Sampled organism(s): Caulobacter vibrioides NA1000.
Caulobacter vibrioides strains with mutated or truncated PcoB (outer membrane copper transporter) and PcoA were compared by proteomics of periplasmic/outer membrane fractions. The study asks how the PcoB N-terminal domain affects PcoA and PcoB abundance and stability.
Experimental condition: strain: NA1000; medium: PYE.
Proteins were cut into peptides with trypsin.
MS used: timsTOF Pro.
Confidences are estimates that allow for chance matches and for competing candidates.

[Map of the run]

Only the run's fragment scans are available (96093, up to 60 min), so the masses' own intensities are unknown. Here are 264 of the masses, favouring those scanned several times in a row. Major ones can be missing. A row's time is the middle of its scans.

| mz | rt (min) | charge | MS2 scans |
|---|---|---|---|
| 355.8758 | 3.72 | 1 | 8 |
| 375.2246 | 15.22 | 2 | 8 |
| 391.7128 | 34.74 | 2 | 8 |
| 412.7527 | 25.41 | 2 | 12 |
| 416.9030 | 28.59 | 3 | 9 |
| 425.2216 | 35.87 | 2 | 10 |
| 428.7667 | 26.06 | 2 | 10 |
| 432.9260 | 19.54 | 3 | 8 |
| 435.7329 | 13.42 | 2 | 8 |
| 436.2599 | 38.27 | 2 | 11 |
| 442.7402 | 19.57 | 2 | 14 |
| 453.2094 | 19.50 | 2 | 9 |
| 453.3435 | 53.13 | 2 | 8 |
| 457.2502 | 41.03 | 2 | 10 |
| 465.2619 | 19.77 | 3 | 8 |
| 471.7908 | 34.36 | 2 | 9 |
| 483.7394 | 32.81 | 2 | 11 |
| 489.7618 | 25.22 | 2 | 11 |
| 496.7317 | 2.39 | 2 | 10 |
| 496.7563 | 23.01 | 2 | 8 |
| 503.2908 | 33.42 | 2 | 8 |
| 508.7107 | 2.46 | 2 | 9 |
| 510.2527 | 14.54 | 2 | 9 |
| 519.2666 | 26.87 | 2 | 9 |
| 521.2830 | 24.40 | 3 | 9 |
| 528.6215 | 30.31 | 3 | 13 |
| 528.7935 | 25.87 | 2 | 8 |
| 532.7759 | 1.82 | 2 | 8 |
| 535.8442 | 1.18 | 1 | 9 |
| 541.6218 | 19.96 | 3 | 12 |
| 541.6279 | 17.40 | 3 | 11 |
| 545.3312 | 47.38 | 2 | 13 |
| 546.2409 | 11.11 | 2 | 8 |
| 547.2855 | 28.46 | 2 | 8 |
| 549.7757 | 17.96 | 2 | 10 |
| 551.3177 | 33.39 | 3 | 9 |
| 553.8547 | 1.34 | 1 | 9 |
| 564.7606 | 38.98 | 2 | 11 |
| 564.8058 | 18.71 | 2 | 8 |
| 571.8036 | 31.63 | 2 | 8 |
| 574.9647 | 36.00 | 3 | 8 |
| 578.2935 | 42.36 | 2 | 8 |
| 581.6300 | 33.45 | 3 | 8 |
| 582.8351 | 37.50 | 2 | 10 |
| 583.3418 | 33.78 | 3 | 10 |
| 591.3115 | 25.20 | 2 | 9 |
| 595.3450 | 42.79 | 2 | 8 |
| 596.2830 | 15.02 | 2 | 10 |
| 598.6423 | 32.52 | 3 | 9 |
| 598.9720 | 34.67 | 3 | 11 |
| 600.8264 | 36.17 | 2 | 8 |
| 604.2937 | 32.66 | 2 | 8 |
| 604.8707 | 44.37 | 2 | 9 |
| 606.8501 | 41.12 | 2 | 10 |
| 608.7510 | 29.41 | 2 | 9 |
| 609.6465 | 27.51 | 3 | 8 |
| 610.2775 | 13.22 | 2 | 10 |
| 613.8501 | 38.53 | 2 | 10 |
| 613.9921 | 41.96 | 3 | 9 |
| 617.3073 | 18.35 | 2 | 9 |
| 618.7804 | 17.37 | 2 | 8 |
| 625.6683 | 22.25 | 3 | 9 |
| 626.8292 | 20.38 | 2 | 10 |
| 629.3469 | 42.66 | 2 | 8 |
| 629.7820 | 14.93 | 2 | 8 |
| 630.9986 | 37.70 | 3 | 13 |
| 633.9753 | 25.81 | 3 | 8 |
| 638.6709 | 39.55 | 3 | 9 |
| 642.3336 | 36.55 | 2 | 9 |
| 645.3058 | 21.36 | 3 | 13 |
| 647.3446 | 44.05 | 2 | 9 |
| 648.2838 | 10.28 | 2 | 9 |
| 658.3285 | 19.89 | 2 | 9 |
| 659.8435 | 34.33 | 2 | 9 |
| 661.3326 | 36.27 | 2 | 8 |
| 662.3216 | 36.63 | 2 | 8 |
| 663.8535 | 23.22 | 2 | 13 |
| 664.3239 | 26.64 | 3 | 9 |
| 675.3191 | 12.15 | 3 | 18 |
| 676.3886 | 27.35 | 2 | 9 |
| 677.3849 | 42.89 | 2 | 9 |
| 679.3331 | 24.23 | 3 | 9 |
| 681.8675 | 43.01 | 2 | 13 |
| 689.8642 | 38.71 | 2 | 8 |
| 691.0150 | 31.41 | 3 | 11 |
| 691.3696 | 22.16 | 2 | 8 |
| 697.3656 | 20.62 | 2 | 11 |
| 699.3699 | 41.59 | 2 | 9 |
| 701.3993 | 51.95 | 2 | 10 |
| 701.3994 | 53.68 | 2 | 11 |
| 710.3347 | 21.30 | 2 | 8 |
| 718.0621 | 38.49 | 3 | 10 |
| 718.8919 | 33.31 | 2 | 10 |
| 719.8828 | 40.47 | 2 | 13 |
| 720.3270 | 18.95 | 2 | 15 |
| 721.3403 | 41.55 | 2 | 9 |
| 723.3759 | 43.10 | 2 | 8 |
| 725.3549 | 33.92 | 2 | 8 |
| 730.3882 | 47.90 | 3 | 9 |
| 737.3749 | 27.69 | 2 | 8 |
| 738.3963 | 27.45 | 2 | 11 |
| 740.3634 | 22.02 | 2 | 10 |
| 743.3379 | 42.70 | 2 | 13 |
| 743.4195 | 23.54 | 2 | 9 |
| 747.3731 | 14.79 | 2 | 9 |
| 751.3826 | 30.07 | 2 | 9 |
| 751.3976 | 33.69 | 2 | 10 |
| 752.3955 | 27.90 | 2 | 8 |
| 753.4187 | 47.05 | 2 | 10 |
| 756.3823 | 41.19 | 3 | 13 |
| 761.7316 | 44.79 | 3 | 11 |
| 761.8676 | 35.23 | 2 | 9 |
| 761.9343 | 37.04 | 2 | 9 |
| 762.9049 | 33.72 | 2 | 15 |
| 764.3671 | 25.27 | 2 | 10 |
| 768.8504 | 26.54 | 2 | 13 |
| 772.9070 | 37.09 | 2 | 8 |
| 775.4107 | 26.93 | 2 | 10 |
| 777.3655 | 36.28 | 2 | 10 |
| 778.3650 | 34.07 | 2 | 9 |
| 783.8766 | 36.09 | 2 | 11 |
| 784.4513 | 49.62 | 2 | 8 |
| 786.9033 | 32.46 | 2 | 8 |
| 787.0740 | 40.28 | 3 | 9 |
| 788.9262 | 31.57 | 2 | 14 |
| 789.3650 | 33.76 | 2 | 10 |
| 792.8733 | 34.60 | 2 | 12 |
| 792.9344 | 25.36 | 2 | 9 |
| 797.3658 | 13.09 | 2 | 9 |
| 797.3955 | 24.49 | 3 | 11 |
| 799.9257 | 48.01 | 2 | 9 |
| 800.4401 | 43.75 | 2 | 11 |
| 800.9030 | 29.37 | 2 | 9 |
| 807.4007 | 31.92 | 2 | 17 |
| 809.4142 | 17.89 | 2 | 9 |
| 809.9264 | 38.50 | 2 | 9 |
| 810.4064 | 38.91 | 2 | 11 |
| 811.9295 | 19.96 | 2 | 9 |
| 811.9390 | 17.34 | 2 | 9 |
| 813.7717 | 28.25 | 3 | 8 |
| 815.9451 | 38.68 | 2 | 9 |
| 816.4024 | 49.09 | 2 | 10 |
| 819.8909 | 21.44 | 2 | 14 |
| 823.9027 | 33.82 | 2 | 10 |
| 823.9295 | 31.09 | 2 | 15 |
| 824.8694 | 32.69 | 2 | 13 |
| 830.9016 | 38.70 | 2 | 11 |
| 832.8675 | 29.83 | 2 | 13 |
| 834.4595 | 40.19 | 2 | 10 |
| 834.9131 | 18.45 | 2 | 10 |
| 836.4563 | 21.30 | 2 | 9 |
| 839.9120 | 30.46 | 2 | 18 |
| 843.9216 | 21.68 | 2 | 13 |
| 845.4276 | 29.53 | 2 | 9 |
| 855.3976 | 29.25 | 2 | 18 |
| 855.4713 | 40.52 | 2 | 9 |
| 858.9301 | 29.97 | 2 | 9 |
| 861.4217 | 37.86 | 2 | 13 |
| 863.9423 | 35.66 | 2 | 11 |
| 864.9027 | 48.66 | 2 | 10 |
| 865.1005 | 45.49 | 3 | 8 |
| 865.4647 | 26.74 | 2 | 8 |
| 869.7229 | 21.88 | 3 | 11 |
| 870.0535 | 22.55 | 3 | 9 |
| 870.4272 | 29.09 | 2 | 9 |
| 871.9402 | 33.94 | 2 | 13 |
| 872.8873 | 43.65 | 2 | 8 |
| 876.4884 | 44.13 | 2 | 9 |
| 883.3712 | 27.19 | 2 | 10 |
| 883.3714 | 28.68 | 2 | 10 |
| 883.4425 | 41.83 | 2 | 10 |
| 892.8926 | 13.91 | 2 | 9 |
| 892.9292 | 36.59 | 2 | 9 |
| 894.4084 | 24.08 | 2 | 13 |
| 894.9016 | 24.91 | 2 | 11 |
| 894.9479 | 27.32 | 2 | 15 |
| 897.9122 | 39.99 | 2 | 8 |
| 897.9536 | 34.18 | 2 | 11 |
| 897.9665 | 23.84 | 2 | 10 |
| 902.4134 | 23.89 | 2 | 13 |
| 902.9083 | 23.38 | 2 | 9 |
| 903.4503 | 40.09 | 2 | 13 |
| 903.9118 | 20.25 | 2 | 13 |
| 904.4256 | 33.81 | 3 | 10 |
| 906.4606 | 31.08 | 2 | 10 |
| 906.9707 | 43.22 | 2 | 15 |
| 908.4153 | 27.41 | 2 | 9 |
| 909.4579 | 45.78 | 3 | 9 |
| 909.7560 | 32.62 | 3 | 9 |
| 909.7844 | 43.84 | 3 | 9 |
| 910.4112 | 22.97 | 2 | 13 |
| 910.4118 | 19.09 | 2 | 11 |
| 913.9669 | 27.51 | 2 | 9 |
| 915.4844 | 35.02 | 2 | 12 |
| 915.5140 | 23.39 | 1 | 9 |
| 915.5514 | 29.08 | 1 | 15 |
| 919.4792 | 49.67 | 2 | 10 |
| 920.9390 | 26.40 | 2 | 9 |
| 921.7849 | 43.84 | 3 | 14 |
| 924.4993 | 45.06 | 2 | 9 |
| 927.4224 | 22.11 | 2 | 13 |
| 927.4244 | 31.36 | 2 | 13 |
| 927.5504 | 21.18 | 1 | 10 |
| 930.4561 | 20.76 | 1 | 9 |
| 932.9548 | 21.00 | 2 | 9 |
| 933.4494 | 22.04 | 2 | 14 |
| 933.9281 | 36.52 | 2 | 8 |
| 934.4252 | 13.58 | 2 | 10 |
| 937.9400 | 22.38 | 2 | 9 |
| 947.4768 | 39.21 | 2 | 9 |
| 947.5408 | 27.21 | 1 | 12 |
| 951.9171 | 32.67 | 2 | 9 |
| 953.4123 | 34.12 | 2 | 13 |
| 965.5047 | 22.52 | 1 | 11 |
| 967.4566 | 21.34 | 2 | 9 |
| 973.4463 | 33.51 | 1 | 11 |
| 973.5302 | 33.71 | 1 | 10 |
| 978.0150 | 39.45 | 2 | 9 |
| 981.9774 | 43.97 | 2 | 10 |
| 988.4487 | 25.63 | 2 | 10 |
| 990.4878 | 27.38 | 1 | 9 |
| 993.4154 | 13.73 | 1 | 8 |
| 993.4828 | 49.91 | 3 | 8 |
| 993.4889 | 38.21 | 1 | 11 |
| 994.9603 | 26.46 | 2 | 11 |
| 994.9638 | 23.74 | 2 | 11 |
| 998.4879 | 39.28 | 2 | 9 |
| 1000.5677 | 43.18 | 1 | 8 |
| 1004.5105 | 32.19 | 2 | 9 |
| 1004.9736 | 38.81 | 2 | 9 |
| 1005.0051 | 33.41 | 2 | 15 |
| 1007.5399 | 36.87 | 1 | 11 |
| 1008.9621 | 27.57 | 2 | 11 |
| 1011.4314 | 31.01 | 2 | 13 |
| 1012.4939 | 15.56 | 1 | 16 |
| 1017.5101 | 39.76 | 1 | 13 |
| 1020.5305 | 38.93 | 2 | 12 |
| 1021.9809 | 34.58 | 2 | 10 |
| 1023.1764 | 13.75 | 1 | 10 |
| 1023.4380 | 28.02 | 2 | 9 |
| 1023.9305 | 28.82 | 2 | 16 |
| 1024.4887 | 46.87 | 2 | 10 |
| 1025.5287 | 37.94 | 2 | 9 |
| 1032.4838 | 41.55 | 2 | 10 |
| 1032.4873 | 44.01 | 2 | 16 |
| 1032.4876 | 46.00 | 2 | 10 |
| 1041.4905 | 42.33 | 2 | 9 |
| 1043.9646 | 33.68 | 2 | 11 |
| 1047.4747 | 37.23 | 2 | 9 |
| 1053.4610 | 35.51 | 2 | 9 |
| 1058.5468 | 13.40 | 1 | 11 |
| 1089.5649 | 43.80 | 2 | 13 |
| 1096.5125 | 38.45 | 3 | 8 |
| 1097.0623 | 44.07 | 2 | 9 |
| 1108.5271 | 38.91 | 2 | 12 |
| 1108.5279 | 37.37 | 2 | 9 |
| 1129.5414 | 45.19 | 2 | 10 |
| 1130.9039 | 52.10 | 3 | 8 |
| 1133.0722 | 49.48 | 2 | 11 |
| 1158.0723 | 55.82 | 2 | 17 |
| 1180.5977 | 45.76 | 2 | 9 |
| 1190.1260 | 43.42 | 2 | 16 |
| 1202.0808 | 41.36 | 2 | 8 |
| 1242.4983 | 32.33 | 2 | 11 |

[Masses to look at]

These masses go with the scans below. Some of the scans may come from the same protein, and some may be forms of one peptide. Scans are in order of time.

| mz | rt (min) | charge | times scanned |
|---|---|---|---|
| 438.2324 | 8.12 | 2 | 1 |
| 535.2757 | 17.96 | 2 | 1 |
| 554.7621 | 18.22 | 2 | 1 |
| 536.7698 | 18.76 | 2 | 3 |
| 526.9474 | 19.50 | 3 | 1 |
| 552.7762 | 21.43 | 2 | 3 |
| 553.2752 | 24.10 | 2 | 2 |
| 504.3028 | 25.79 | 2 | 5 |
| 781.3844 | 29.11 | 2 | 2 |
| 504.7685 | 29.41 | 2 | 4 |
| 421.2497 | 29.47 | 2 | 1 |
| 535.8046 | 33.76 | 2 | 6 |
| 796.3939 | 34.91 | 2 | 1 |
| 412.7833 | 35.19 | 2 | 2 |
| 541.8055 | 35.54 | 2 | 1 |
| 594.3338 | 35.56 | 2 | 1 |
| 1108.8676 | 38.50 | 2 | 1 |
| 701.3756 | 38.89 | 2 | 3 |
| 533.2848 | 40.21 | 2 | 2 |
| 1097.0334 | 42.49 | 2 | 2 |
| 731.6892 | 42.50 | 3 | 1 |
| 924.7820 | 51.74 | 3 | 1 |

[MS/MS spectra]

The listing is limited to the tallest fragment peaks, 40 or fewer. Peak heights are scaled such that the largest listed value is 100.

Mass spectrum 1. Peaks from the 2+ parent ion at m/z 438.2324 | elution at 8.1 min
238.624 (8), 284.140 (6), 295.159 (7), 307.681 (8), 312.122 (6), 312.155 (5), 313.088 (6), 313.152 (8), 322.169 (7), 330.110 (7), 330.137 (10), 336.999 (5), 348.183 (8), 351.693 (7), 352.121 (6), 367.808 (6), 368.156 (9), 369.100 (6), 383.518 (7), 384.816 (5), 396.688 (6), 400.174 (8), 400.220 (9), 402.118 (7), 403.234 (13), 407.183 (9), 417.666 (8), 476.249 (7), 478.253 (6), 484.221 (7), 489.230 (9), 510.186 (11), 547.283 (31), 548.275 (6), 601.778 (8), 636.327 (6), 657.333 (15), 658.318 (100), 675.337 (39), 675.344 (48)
Labelled peaks: y4 = 348.183; y5 = 476.249; y5²⁺ = 238.624; y6 = 547.283; y7 = 675.344; b4 = 400.220; y7-H2O = 657.333; y7-NH3 = 658.318; b3-NH3 = 312.155
Putative IDs:
  SLQAQGGSK (0.99)

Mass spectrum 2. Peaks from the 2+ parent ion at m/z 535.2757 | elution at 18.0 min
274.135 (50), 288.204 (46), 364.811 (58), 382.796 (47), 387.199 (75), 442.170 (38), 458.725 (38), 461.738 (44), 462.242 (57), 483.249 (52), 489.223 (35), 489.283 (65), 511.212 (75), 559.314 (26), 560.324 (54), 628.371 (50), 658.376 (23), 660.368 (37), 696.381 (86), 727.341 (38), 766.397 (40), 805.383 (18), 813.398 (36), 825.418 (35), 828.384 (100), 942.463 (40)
Labelled peaks: y2 = 288.204; y5 = 559.314; y6 = 696.381; y7 = 825.418; y8²⁺ = 461.738
Putative IDs:
  FPEHAAEIR (0.99)

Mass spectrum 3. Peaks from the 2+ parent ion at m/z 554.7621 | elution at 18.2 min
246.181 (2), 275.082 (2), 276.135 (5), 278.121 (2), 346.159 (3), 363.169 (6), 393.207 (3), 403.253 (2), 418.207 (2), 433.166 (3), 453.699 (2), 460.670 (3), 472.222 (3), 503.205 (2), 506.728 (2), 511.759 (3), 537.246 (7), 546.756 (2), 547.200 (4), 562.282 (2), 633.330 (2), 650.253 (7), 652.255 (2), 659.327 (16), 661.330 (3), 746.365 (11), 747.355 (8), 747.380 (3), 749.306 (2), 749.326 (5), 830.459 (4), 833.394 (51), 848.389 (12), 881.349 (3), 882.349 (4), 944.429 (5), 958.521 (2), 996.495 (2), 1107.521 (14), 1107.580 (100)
Labelled peaks: y5 = 562.282; y6 = 659.327; y7 = 746.365; y8 = 833.394; b2 = 276.135; b3 = 363.169; y9-NH3 = 944.429; y9-H2O²⁺ = 472.222; b4-NH3 = 433.166; int. C[+57.0215]GG = 275.082
Putative IDs:
  FQSSPC[+57.0215]GGLR (0.90)

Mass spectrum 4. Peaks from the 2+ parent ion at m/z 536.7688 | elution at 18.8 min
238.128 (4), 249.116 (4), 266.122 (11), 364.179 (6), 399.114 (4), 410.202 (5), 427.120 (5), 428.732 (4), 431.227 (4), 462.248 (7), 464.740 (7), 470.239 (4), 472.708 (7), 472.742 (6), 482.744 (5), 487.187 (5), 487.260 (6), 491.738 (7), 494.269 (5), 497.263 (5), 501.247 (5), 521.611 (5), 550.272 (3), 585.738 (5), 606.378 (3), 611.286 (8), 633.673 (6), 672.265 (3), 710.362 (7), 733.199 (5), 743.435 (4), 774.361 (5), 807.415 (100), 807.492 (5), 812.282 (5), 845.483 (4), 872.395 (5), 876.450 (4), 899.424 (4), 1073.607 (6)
Labelled peaks: y4 = 611.286; y5 = 710.362; y6 = 807.415; y7²⁺ = 472.742; y8²⁺ = 501.247; b3 = 266.122; b5 = 462.248; a3 = 238.128
Putative IDs:
  AGHPVSYWR (0.99)

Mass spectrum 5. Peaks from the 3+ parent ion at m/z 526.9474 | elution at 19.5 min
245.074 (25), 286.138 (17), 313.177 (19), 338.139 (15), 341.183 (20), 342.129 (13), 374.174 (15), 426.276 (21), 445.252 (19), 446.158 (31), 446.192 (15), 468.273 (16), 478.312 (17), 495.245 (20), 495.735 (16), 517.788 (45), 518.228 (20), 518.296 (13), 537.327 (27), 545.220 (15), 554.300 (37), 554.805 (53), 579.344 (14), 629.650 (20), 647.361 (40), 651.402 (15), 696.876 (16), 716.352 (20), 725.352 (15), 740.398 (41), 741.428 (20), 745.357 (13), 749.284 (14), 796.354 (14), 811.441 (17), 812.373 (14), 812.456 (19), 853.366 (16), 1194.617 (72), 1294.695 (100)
Labelled peaks: y4 = 537.327; y8²⁺ = 468.273; y10²⁺ = 554.300; y11 = 1194.617; y12²⁺ = 647.361; y13²⁺ = 696.876; b3 = 286.138
Putative IDs:
  DAVVSGDEGVIKPHR (0.90)

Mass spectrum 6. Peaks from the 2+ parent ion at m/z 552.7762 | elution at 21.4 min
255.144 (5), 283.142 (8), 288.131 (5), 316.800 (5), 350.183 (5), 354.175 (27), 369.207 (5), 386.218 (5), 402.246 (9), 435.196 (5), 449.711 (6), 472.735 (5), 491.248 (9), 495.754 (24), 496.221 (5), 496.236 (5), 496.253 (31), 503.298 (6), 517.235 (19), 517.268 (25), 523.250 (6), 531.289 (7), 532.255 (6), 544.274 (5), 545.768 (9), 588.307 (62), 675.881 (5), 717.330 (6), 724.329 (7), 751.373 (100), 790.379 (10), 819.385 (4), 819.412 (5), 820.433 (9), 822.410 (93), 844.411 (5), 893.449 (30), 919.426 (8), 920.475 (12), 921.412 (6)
Labelled peaks: y3 = 402.246; y4 = 517.268; y5 = 588.307; y6 = 751.373; y7 = 822.410; y8 = 893.449; y9²⁺ = 495.754; b4 = 283.142; b5 = 354.175; b6 = 517.235; a4 = 255.144
Putative IDs:
  GGPAAYADNIR (0.99)

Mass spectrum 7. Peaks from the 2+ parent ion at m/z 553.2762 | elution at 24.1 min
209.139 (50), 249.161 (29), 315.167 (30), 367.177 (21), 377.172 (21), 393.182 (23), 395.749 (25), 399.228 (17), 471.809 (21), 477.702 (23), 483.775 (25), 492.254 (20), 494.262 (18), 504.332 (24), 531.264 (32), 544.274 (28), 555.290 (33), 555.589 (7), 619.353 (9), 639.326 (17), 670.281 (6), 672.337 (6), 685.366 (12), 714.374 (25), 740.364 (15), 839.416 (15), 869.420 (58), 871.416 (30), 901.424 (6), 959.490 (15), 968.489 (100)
Labelled peaks: y4 = 492.254; y5 = 639.326; y6 = 740.364; y7 = 869.420; y8 = 968.489; a2 = 209.139; parent-H2O²⁺ = 544.274
Putative IDs:
  HVETFVSMR (0.99)

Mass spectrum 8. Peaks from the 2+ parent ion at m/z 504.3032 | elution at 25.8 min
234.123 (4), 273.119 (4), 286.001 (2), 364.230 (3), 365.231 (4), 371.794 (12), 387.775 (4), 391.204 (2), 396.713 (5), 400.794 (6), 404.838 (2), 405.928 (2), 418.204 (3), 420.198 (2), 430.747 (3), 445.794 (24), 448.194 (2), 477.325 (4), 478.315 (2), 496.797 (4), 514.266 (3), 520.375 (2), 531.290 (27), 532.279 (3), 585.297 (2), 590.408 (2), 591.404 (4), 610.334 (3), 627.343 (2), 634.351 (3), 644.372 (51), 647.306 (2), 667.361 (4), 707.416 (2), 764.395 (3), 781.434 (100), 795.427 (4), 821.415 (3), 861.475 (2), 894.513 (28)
Labelled peaks: y3 = 418.204; y4 = 531.290; y5 = 644.372; y6 = 781.434; y7 = 894.513; b3 = 364.230; b4 = 477.325; b5 = 590.408; y2-NH3 = 273.119; y4-NH3 = 514.266; y5-NH3 = 627.343; y6-NH3 = 764.395
Putative IDs:
  ILHLIQDR (0.99)

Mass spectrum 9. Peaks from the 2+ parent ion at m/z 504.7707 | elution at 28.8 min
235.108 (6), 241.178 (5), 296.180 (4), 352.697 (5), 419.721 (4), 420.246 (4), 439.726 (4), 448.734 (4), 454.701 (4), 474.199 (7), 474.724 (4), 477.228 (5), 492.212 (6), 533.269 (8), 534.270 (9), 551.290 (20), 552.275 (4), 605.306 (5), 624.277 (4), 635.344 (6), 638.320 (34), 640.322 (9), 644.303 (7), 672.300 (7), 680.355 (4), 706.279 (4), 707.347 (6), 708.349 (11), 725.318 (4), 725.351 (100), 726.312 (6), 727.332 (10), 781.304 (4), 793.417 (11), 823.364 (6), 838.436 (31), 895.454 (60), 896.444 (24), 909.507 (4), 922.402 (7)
Labelled peaks: y4 = 420.246; y5 = 551.290; y6 = 638.320; y7 = 725.351; y8 = 838.436; y8²⁺ = 419.721; y9 = 895.454; y7-H2O = 707.347
Putative IDs:
  LGLSSMSVSK (0.99)

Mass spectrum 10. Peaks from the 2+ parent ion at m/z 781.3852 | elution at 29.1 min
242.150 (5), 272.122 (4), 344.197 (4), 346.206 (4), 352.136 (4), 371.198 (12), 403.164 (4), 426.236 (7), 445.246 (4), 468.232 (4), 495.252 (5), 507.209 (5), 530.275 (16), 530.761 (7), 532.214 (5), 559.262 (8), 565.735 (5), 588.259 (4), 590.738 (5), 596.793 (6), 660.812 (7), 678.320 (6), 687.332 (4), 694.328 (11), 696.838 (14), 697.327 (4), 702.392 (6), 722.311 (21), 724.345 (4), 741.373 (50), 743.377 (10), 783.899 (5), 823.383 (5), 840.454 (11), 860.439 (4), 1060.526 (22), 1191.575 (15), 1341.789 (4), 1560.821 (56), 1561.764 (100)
Labelled peaks: y4 = 530.275; y6 = 741.373; y7 = 840.454; y9 = 1060.526; y9²⁺ = 530.761; y10 = 1191.575; y11²⁺ = 660.812; b3 = 242.150; b4 = 371.198; b6 = 559.262; b7 = 722.311; b13²⁺ = 694.328; y6-NH3 = 724.345; y12-H2O²⁺ = 687.332; parent = 1561.764; int. AAE = 272.122; int. MGY = 352.136; int. AAEM = 403.164
Putative IDs:
  VAAEMGYVPNHFAR (0.99)

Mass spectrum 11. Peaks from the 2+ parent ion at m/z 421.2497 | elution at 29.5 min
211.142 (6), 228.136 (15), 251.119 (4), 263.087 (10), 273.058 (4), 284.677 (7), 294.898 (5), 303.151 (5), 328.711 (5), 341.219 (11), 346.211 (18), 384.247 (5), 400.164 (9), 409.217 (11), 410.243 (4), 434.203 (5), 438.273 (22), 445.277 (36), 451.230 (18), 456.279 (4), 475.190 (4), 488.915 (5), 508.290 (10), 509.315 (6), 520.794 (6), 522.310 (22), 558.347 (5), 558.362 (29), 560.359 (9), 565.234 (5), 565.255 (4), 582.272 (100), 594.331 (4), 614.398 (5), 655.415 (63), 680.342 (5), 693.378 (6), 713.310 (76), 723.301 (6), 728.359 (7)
Labelled peaks: y3 = 346.211; y4 = 445.277; y5 = 558.362; y6 = 655.415; int. IVQ = 341.219; int. PIVQ = 438.273
Putative IDs:
  WPIVQAK (0.98)

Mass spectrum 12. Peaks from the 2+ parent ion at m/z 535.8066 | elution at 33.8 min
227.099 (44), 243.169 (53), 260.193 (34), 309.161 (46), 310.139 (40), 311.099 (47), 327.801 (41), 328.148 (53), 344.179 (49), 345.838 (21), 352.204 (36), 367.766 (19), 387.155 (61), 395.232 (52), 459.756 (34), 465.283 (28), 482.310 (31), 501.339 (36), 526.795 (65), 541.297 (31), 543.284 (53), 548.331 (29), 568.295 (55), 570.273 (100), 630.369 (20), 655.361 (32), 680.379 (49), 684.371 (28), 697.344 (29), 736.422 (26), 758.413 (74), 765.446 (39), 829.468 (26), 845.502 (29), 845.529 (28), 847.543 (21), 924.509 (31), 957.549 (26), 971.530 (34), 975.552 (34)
Labelled peaks: y2 = 260.193; y4 = 501.339; y5 = 630.369; b2 = 227.099; b3 = 328.148; b5 = 570.273; b8 = 924.509; y2-NH3 = 243.169; b3-H2O = 310.139; parent-H2O²⁺ = 526.795; int. ETI = 344.179
Putative IDs:
  PETIEIQLK (0.99)

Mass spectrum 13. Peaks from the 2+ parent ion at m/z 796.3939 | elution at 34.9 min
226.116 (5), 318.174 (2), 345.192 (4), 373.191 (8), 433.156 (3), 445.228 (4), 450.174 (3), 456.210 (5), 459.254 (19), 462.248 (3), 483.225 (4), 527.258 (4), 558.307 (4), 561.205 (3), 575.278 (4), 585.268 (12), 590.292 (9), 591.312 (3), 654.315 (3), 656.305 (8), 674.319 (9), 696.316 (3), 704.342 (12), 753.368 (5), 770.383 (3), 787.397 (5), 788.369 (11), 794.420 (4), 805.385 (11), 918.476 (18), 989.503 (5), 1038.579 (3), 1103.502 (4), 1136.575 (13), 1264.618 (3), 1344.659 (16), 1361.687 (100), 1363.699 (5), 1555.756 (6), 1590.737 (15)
Labelled peaks: y4 = 459.254; y5 = 590.292; y6 = 704.342; y7 = 805.385; y8 = 918.476; y9 = 989.503; y10 = 1136.575; y11 = 1264.618; y12 = 1361.687; b4 = 456.210; b6 = 674.319; b7 = 787.397; y7-NH3 = 788.369; y12-NH3 = 1344.659; b5-H2O = 585.268; b6-H2O = 656.305; b7-NH3 = 770.383
Putative IDs:
  ETPQFALTNMPQSK (0.99)

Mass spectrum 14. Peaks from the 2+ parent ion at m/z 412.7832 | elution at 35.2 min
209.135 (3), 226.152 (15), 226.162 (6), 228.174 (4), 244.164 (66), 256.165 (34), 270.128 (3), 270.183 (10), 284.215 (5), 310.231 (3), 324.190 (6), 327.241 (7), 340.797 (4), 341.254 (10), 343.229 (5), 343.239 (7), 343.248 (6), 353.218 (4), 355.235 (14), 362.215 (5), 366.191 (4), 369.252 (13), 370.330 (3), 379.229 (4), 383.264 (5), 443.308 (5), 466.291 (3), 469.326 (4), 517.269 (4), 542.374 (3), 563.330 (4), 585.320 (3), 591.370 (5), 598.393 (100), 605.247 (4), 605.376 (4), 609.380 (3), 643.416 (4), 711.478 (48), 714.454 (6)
Labelled peaks: y2 = 244.164; y3 = 343.239; y6 = 598.393; y7 = 711.478; b4 = 383.264; int. GVV = 256.165; int. LGV = 270.183; int. GVVV = 355.235; int. LGVV = 369.252
Putative IDs:
  LLGVVVPK (0.99)

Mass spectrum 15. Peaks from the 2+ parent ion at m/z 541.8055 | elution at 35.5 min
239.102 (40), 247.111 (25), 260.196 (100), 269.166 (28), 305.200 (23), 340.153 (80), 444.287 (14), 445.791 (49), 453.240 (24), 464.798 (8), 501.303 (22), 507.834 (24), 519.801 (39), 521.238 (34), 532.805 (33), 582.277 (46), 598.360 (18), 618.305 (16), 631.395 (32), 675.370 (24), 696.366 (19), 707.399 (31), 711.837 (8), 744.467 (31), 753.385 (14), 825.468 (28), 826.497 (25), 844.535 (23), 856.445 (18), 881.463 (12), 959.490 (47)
Labelled peaks: y2 = 260.196; b3 = 340.153; b4 = 453.240; b5 = 582.277; parent-H2O²⁺ = 532.805
Putative IDs:
  [+42.0106]-PEAIEIQLK (0.95)

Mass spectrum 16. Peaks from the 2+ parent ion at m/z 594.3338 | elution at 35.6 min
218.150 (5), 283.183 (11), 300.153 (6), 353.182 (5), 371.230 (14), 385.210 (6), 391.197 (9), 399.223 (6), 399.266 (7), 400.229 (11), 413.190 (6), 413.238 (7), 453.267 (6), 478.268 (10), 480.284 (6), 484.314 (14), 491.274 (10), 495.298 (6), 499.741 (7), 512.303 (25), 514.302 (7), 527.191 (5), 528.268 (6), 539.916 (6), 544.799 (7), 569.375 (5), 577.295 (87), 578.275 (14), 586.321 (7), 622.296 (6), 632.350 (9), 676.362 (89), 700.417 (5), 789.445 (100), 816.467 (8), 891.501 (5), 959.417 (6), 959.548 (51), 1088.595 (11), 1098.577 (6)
Labelled peaks: y3 = 391.197; y5 = 577.295; y6 = 676.362; y7 = 789.445; y9 = 959.548; y9²⁺ = 480.284; y10 = 1088.595; y10²⁺ = 544.799; b4 = 399.223; b5 = 512.303; a4 = 371.230; a5 = 484.314; int. EGL = 300.153; int. EGLL = 413.238
Putative IDs:
  VEGLLVSVSER (0.99)

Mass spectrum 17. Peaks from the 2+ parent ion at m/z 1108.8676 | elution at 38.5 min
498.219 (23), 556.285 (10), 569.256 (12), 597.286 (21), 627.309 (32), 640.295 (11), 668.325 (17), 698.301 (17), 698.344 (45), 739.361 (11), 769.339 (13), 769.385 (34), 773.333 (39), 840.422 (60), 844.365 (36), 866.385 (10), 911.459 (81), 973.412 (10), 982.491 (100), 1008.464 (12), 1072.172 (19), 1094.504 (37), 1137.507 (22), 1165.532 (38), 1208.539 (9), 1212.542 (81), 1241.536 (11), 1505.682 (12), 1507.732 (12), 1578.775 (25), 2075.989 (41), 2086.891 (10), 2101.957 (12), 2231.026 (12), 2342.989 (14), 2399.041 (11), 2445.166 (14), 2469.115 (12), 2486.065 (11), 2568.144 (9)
Labelled peaks: no ion series assigned
Putative IDs: unknown

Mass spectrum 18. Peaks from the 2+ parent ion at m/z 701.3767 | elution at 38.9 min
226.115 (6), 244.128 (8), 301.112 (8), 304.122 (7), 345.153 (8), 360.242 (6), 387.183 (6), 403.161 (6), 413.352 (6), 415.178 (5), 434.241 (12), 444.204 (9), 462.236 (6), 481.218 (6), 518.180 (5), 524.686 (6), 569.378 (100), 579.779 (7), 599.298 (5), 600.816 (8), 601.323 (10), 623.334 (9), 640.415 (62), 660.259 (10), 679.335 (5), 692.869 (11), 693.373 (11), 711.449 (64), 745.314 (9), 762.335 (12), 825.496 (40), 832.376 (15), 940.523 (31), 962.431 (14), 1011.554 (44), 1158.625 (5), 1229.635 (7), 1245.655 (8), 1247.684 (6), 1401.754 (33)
Labelled peaks: y5 = 569.378; y6 = 640.415; y7 = 711.449; y8 = 825.496; y9 = 940.523; y10 = 1011.554; y11 = 1158.625; y12 = 1245.655; y12²⁺ = 623.334; b3 = 244.128; b5 = 462.236; b8 = 762.335; b3-H2O = 226.115; b8-NH3 = 745.314; a5 = 434.241; parent-NH3²⁺ = 692.869; parent = 1401.754; int. ADN = 301.112; parent-NH3²⁺ 13C = 693.373
Putative IDs:
  GVSFADNAAPLIAR (0.99)

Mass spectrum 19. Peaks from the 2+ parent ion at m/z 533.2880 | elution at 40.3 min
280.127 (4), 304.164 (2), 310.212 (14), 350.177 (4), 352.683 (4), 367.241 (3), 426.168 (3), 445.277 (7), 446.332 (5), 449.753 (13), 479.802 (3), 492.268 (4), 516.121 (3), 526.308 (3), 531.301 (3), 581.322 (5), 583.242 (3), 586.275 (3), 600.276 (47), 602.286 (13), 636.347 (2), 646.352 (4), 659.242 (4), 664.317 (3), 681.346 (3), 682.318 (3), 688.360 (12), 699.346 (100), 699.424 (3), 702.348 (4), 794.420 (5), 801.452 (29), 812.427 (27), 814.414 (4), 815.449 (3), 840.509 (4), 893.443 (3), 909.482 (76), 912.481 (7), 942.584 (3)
Labelled peaks: y4 = 600.276; y5 = 699.346; y5²⁺ = 350.177; y6 = 812.427; y7 = 909.482; b4 = 367.241; y4-NH3 = 583.242; y5-H2O = 681.346; y5-NH3 = 682.318; y6-H2O = 794.420; int. VPL = 310.212; int. YFD = 426.168
Putative IDs:
  GVPLVYFDR (0.99)

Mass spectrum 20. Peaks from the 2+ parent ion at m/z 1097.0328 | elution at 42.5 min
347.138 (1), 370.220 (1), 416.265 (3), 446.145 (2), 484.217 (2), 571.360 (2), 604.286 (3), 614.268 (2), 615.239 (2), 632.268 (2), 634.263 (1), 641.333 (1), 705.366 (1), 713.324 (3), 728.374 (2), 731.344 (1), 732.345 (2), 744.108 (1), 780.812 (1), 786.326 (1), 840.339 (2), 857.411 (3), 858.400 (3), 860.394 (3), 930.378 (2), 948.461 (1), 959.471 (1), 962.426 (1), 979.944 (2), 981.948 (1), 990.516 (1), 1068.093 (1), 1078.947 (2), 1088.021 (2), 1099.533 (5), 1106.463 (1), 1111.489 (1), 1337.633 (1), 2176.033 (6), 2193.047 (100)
Labelled peaks: y6 = 641.333; y7 = 728.374; y8 = 857.411; b3 = 347.138; b6 = 632.268; b7 = 731.344; b8 = 860.394; b6-H2O = 614.268; b6-NH3 = 615.239; b7-H2O = 713.324; b10-H2O = 1106.463; parent-H2O²⁺ = 1088.021; parent = 2193.047
Putative IDs:
  MQSDGLVETYLVESQSGPPR (0.90)

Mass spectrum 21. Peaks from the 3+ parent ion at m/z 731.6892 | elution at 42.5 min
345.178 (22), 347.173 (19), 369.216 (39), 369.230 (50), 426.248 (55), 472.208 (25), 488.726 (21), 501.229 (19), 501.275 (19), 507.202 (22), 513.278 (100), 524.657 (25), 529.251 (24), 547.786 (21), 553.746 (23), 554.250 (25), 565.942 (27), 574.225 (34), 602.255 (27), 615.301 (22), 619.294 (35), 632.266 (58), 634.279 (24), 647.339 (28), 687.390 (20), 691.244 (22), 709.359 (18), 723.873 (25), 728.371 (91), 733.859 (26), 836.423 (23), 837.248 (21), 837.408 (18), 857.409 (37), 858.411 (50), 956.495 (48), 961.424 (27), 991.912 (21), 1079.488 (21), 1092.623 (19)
The same neutral mass as scan 20, at another charge and at about the same time. The peaks in common include scan 20's b6, y7 and y8.
Labelled peaks: y3 = 369.230; y4 = 426.248; y5 = 513.278; y7 = 728.371; y8 = 857.409; y9 = 956.495; b6 = 632.266; b9 = 961.424
Putative IDs:
  MQSDGLVETYLVESQSGPPR (0.90)

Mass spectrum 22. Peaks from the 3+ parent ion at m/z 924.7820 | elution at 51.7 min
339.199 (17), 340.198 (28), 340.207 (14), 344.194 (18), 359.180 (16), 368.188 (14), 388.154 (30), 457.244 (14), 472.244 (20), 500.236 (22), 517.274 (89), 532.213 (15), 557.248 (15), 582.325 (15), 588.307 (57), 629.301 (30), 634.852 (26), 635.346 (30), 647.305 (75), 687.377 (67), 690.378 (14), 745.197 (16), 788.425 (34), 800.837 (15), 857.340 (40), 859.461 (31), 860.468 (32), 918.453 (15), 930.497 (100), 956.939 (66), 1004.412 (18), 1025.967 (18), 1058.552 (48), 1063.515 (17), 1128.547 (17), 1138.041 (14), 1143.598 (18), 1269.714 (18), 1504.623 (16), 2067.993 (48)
Labelled peaks: no ion series assigned
Putative IDs: unknown
Part of the spectrum fits: AEGELFGPSAWDDQPIQAATVAVDGAR (3+, m/z 924.45): b5 = 500.236; y5 = 517.274; y6 = 588.307; b6 = 647.305; y7 = 687.377; y8 = 788.425; y9 = 859.461; y10 = 930.497; y11 = 1058.552

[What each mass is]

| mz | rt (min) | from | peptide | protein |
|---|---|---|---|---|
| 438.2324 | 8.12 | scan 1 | SLQAQGGSK | PurR-family transcriptional regulator (A0A0H3C549) |
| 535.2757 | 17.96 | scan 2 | FPEHAAEIR | Haloacid dehalogenase superfamily, subfamily IA (A0A0H3CEW8) |
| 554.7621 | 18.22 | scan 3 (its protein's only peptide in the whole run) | FQSSPC[+57.0215]GGLR | DNA ligase-associated metallophosphoesterase (A0A0H3CB61) (rests on one peptide) |
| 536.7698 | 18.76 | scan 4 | AGHPVSYWR | DNA polymerase III, chi subunit (A0A0H3C8Z4) |
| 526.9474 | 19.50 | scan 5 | DAVVSGDEGVIKPHR | Haloacid dehalogenase superfamily, subfamily IA (A0A0H3CEW8) |
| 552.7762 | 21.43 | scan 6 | GGPAAYADNIR | rpe |
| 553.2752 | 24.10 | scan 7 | HVETFVSMR | PurR-family transcriptional regulator (A0A0H3C549) |
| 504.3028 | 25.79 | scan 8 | ILHLIQDR | PurR-family transcriptional regulator (A0A0H3C549) |
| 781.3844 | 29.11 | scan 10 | VAAEMGYVPNHFAR | PurR-family transcriptional regulator (A0A0H3C549) |
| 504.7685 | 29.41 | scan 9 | LGLSSMSVSK | PurR-family transcriptional regulator (A0A0H3C549) |
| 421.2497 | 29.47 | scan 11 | WPIVQAK | Haloacid dehalogenase superfamily, subfamily IA (A0A0H3CEW8) |
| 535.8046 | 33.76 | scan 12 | PETIEIQLK | PadR-family transcriptional regulator (A0A0H3CBT0) |
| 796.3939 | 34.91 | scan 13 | ETPQFALTNMPQSK | Haloacid dehalogenase superfamily, subfamily IA (A0A0H3CEW8) |
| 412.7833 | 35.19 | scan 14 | LLGVVVPK | PurR-family transcriptional regulator (A0A0H3C549) |
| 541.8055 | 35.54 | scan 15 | [+42.0106]-PEAIEIQLK | a variant or close relative of PadR-family transcriptional regulator (A0A0H3CBT0) |
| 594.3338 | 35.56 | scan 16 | VEGLLVSVSER | PurR-family transcriptional regulator (A0A0H3C549) |
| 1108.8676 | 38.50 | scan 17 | unlabelled | - |
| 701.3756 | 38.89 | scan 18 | GVSFADNAAPLIAR | Haloacid dehalogenase superfamily, subfamily IA (A0A0H3CEW8) |
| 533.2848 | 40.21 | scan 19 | GVPLVYFDR | PurR-family transcriptional regulator (A0A0H3C549) |
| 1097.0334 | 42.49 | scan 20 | MQSDGLVETYLVESQSGPPR | PadR-family transcriptional regulator (A0A0H3CBT0) |
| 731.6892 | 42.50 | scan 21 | MQSDGLVETYLVESQSGPPR | PadR-family transcriptional regulator (A0A0H3CBT0) |
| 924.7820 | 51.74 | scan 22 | unlabelled | - |

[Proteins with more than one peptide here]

- Scans 1, 7, 8, 9, 10, 14, 16 and 19: 8 peptides of PurR-family transcriptional regulator (CCNA_00609, A0A0H3C549). These scans cover residues 18-27, 46-76, 115-134, 149-157 and 315-322 of its 348 residues.
- Scans 2, 5, 11, 13 and 18: 5 peptides of Haloacid dehalogenase superfamily, subfamily IA (CCNA_03429, A0A0H3CEW8). These scans cover residues 55-77, 105-125 and 135-149 of its 205 residues.
- Scans 12, 15, 20 and 21: 3 peptides of PadR-family transcriptional regulator (CCNA_03519, A0A0H3CBT0) or of its close relatives.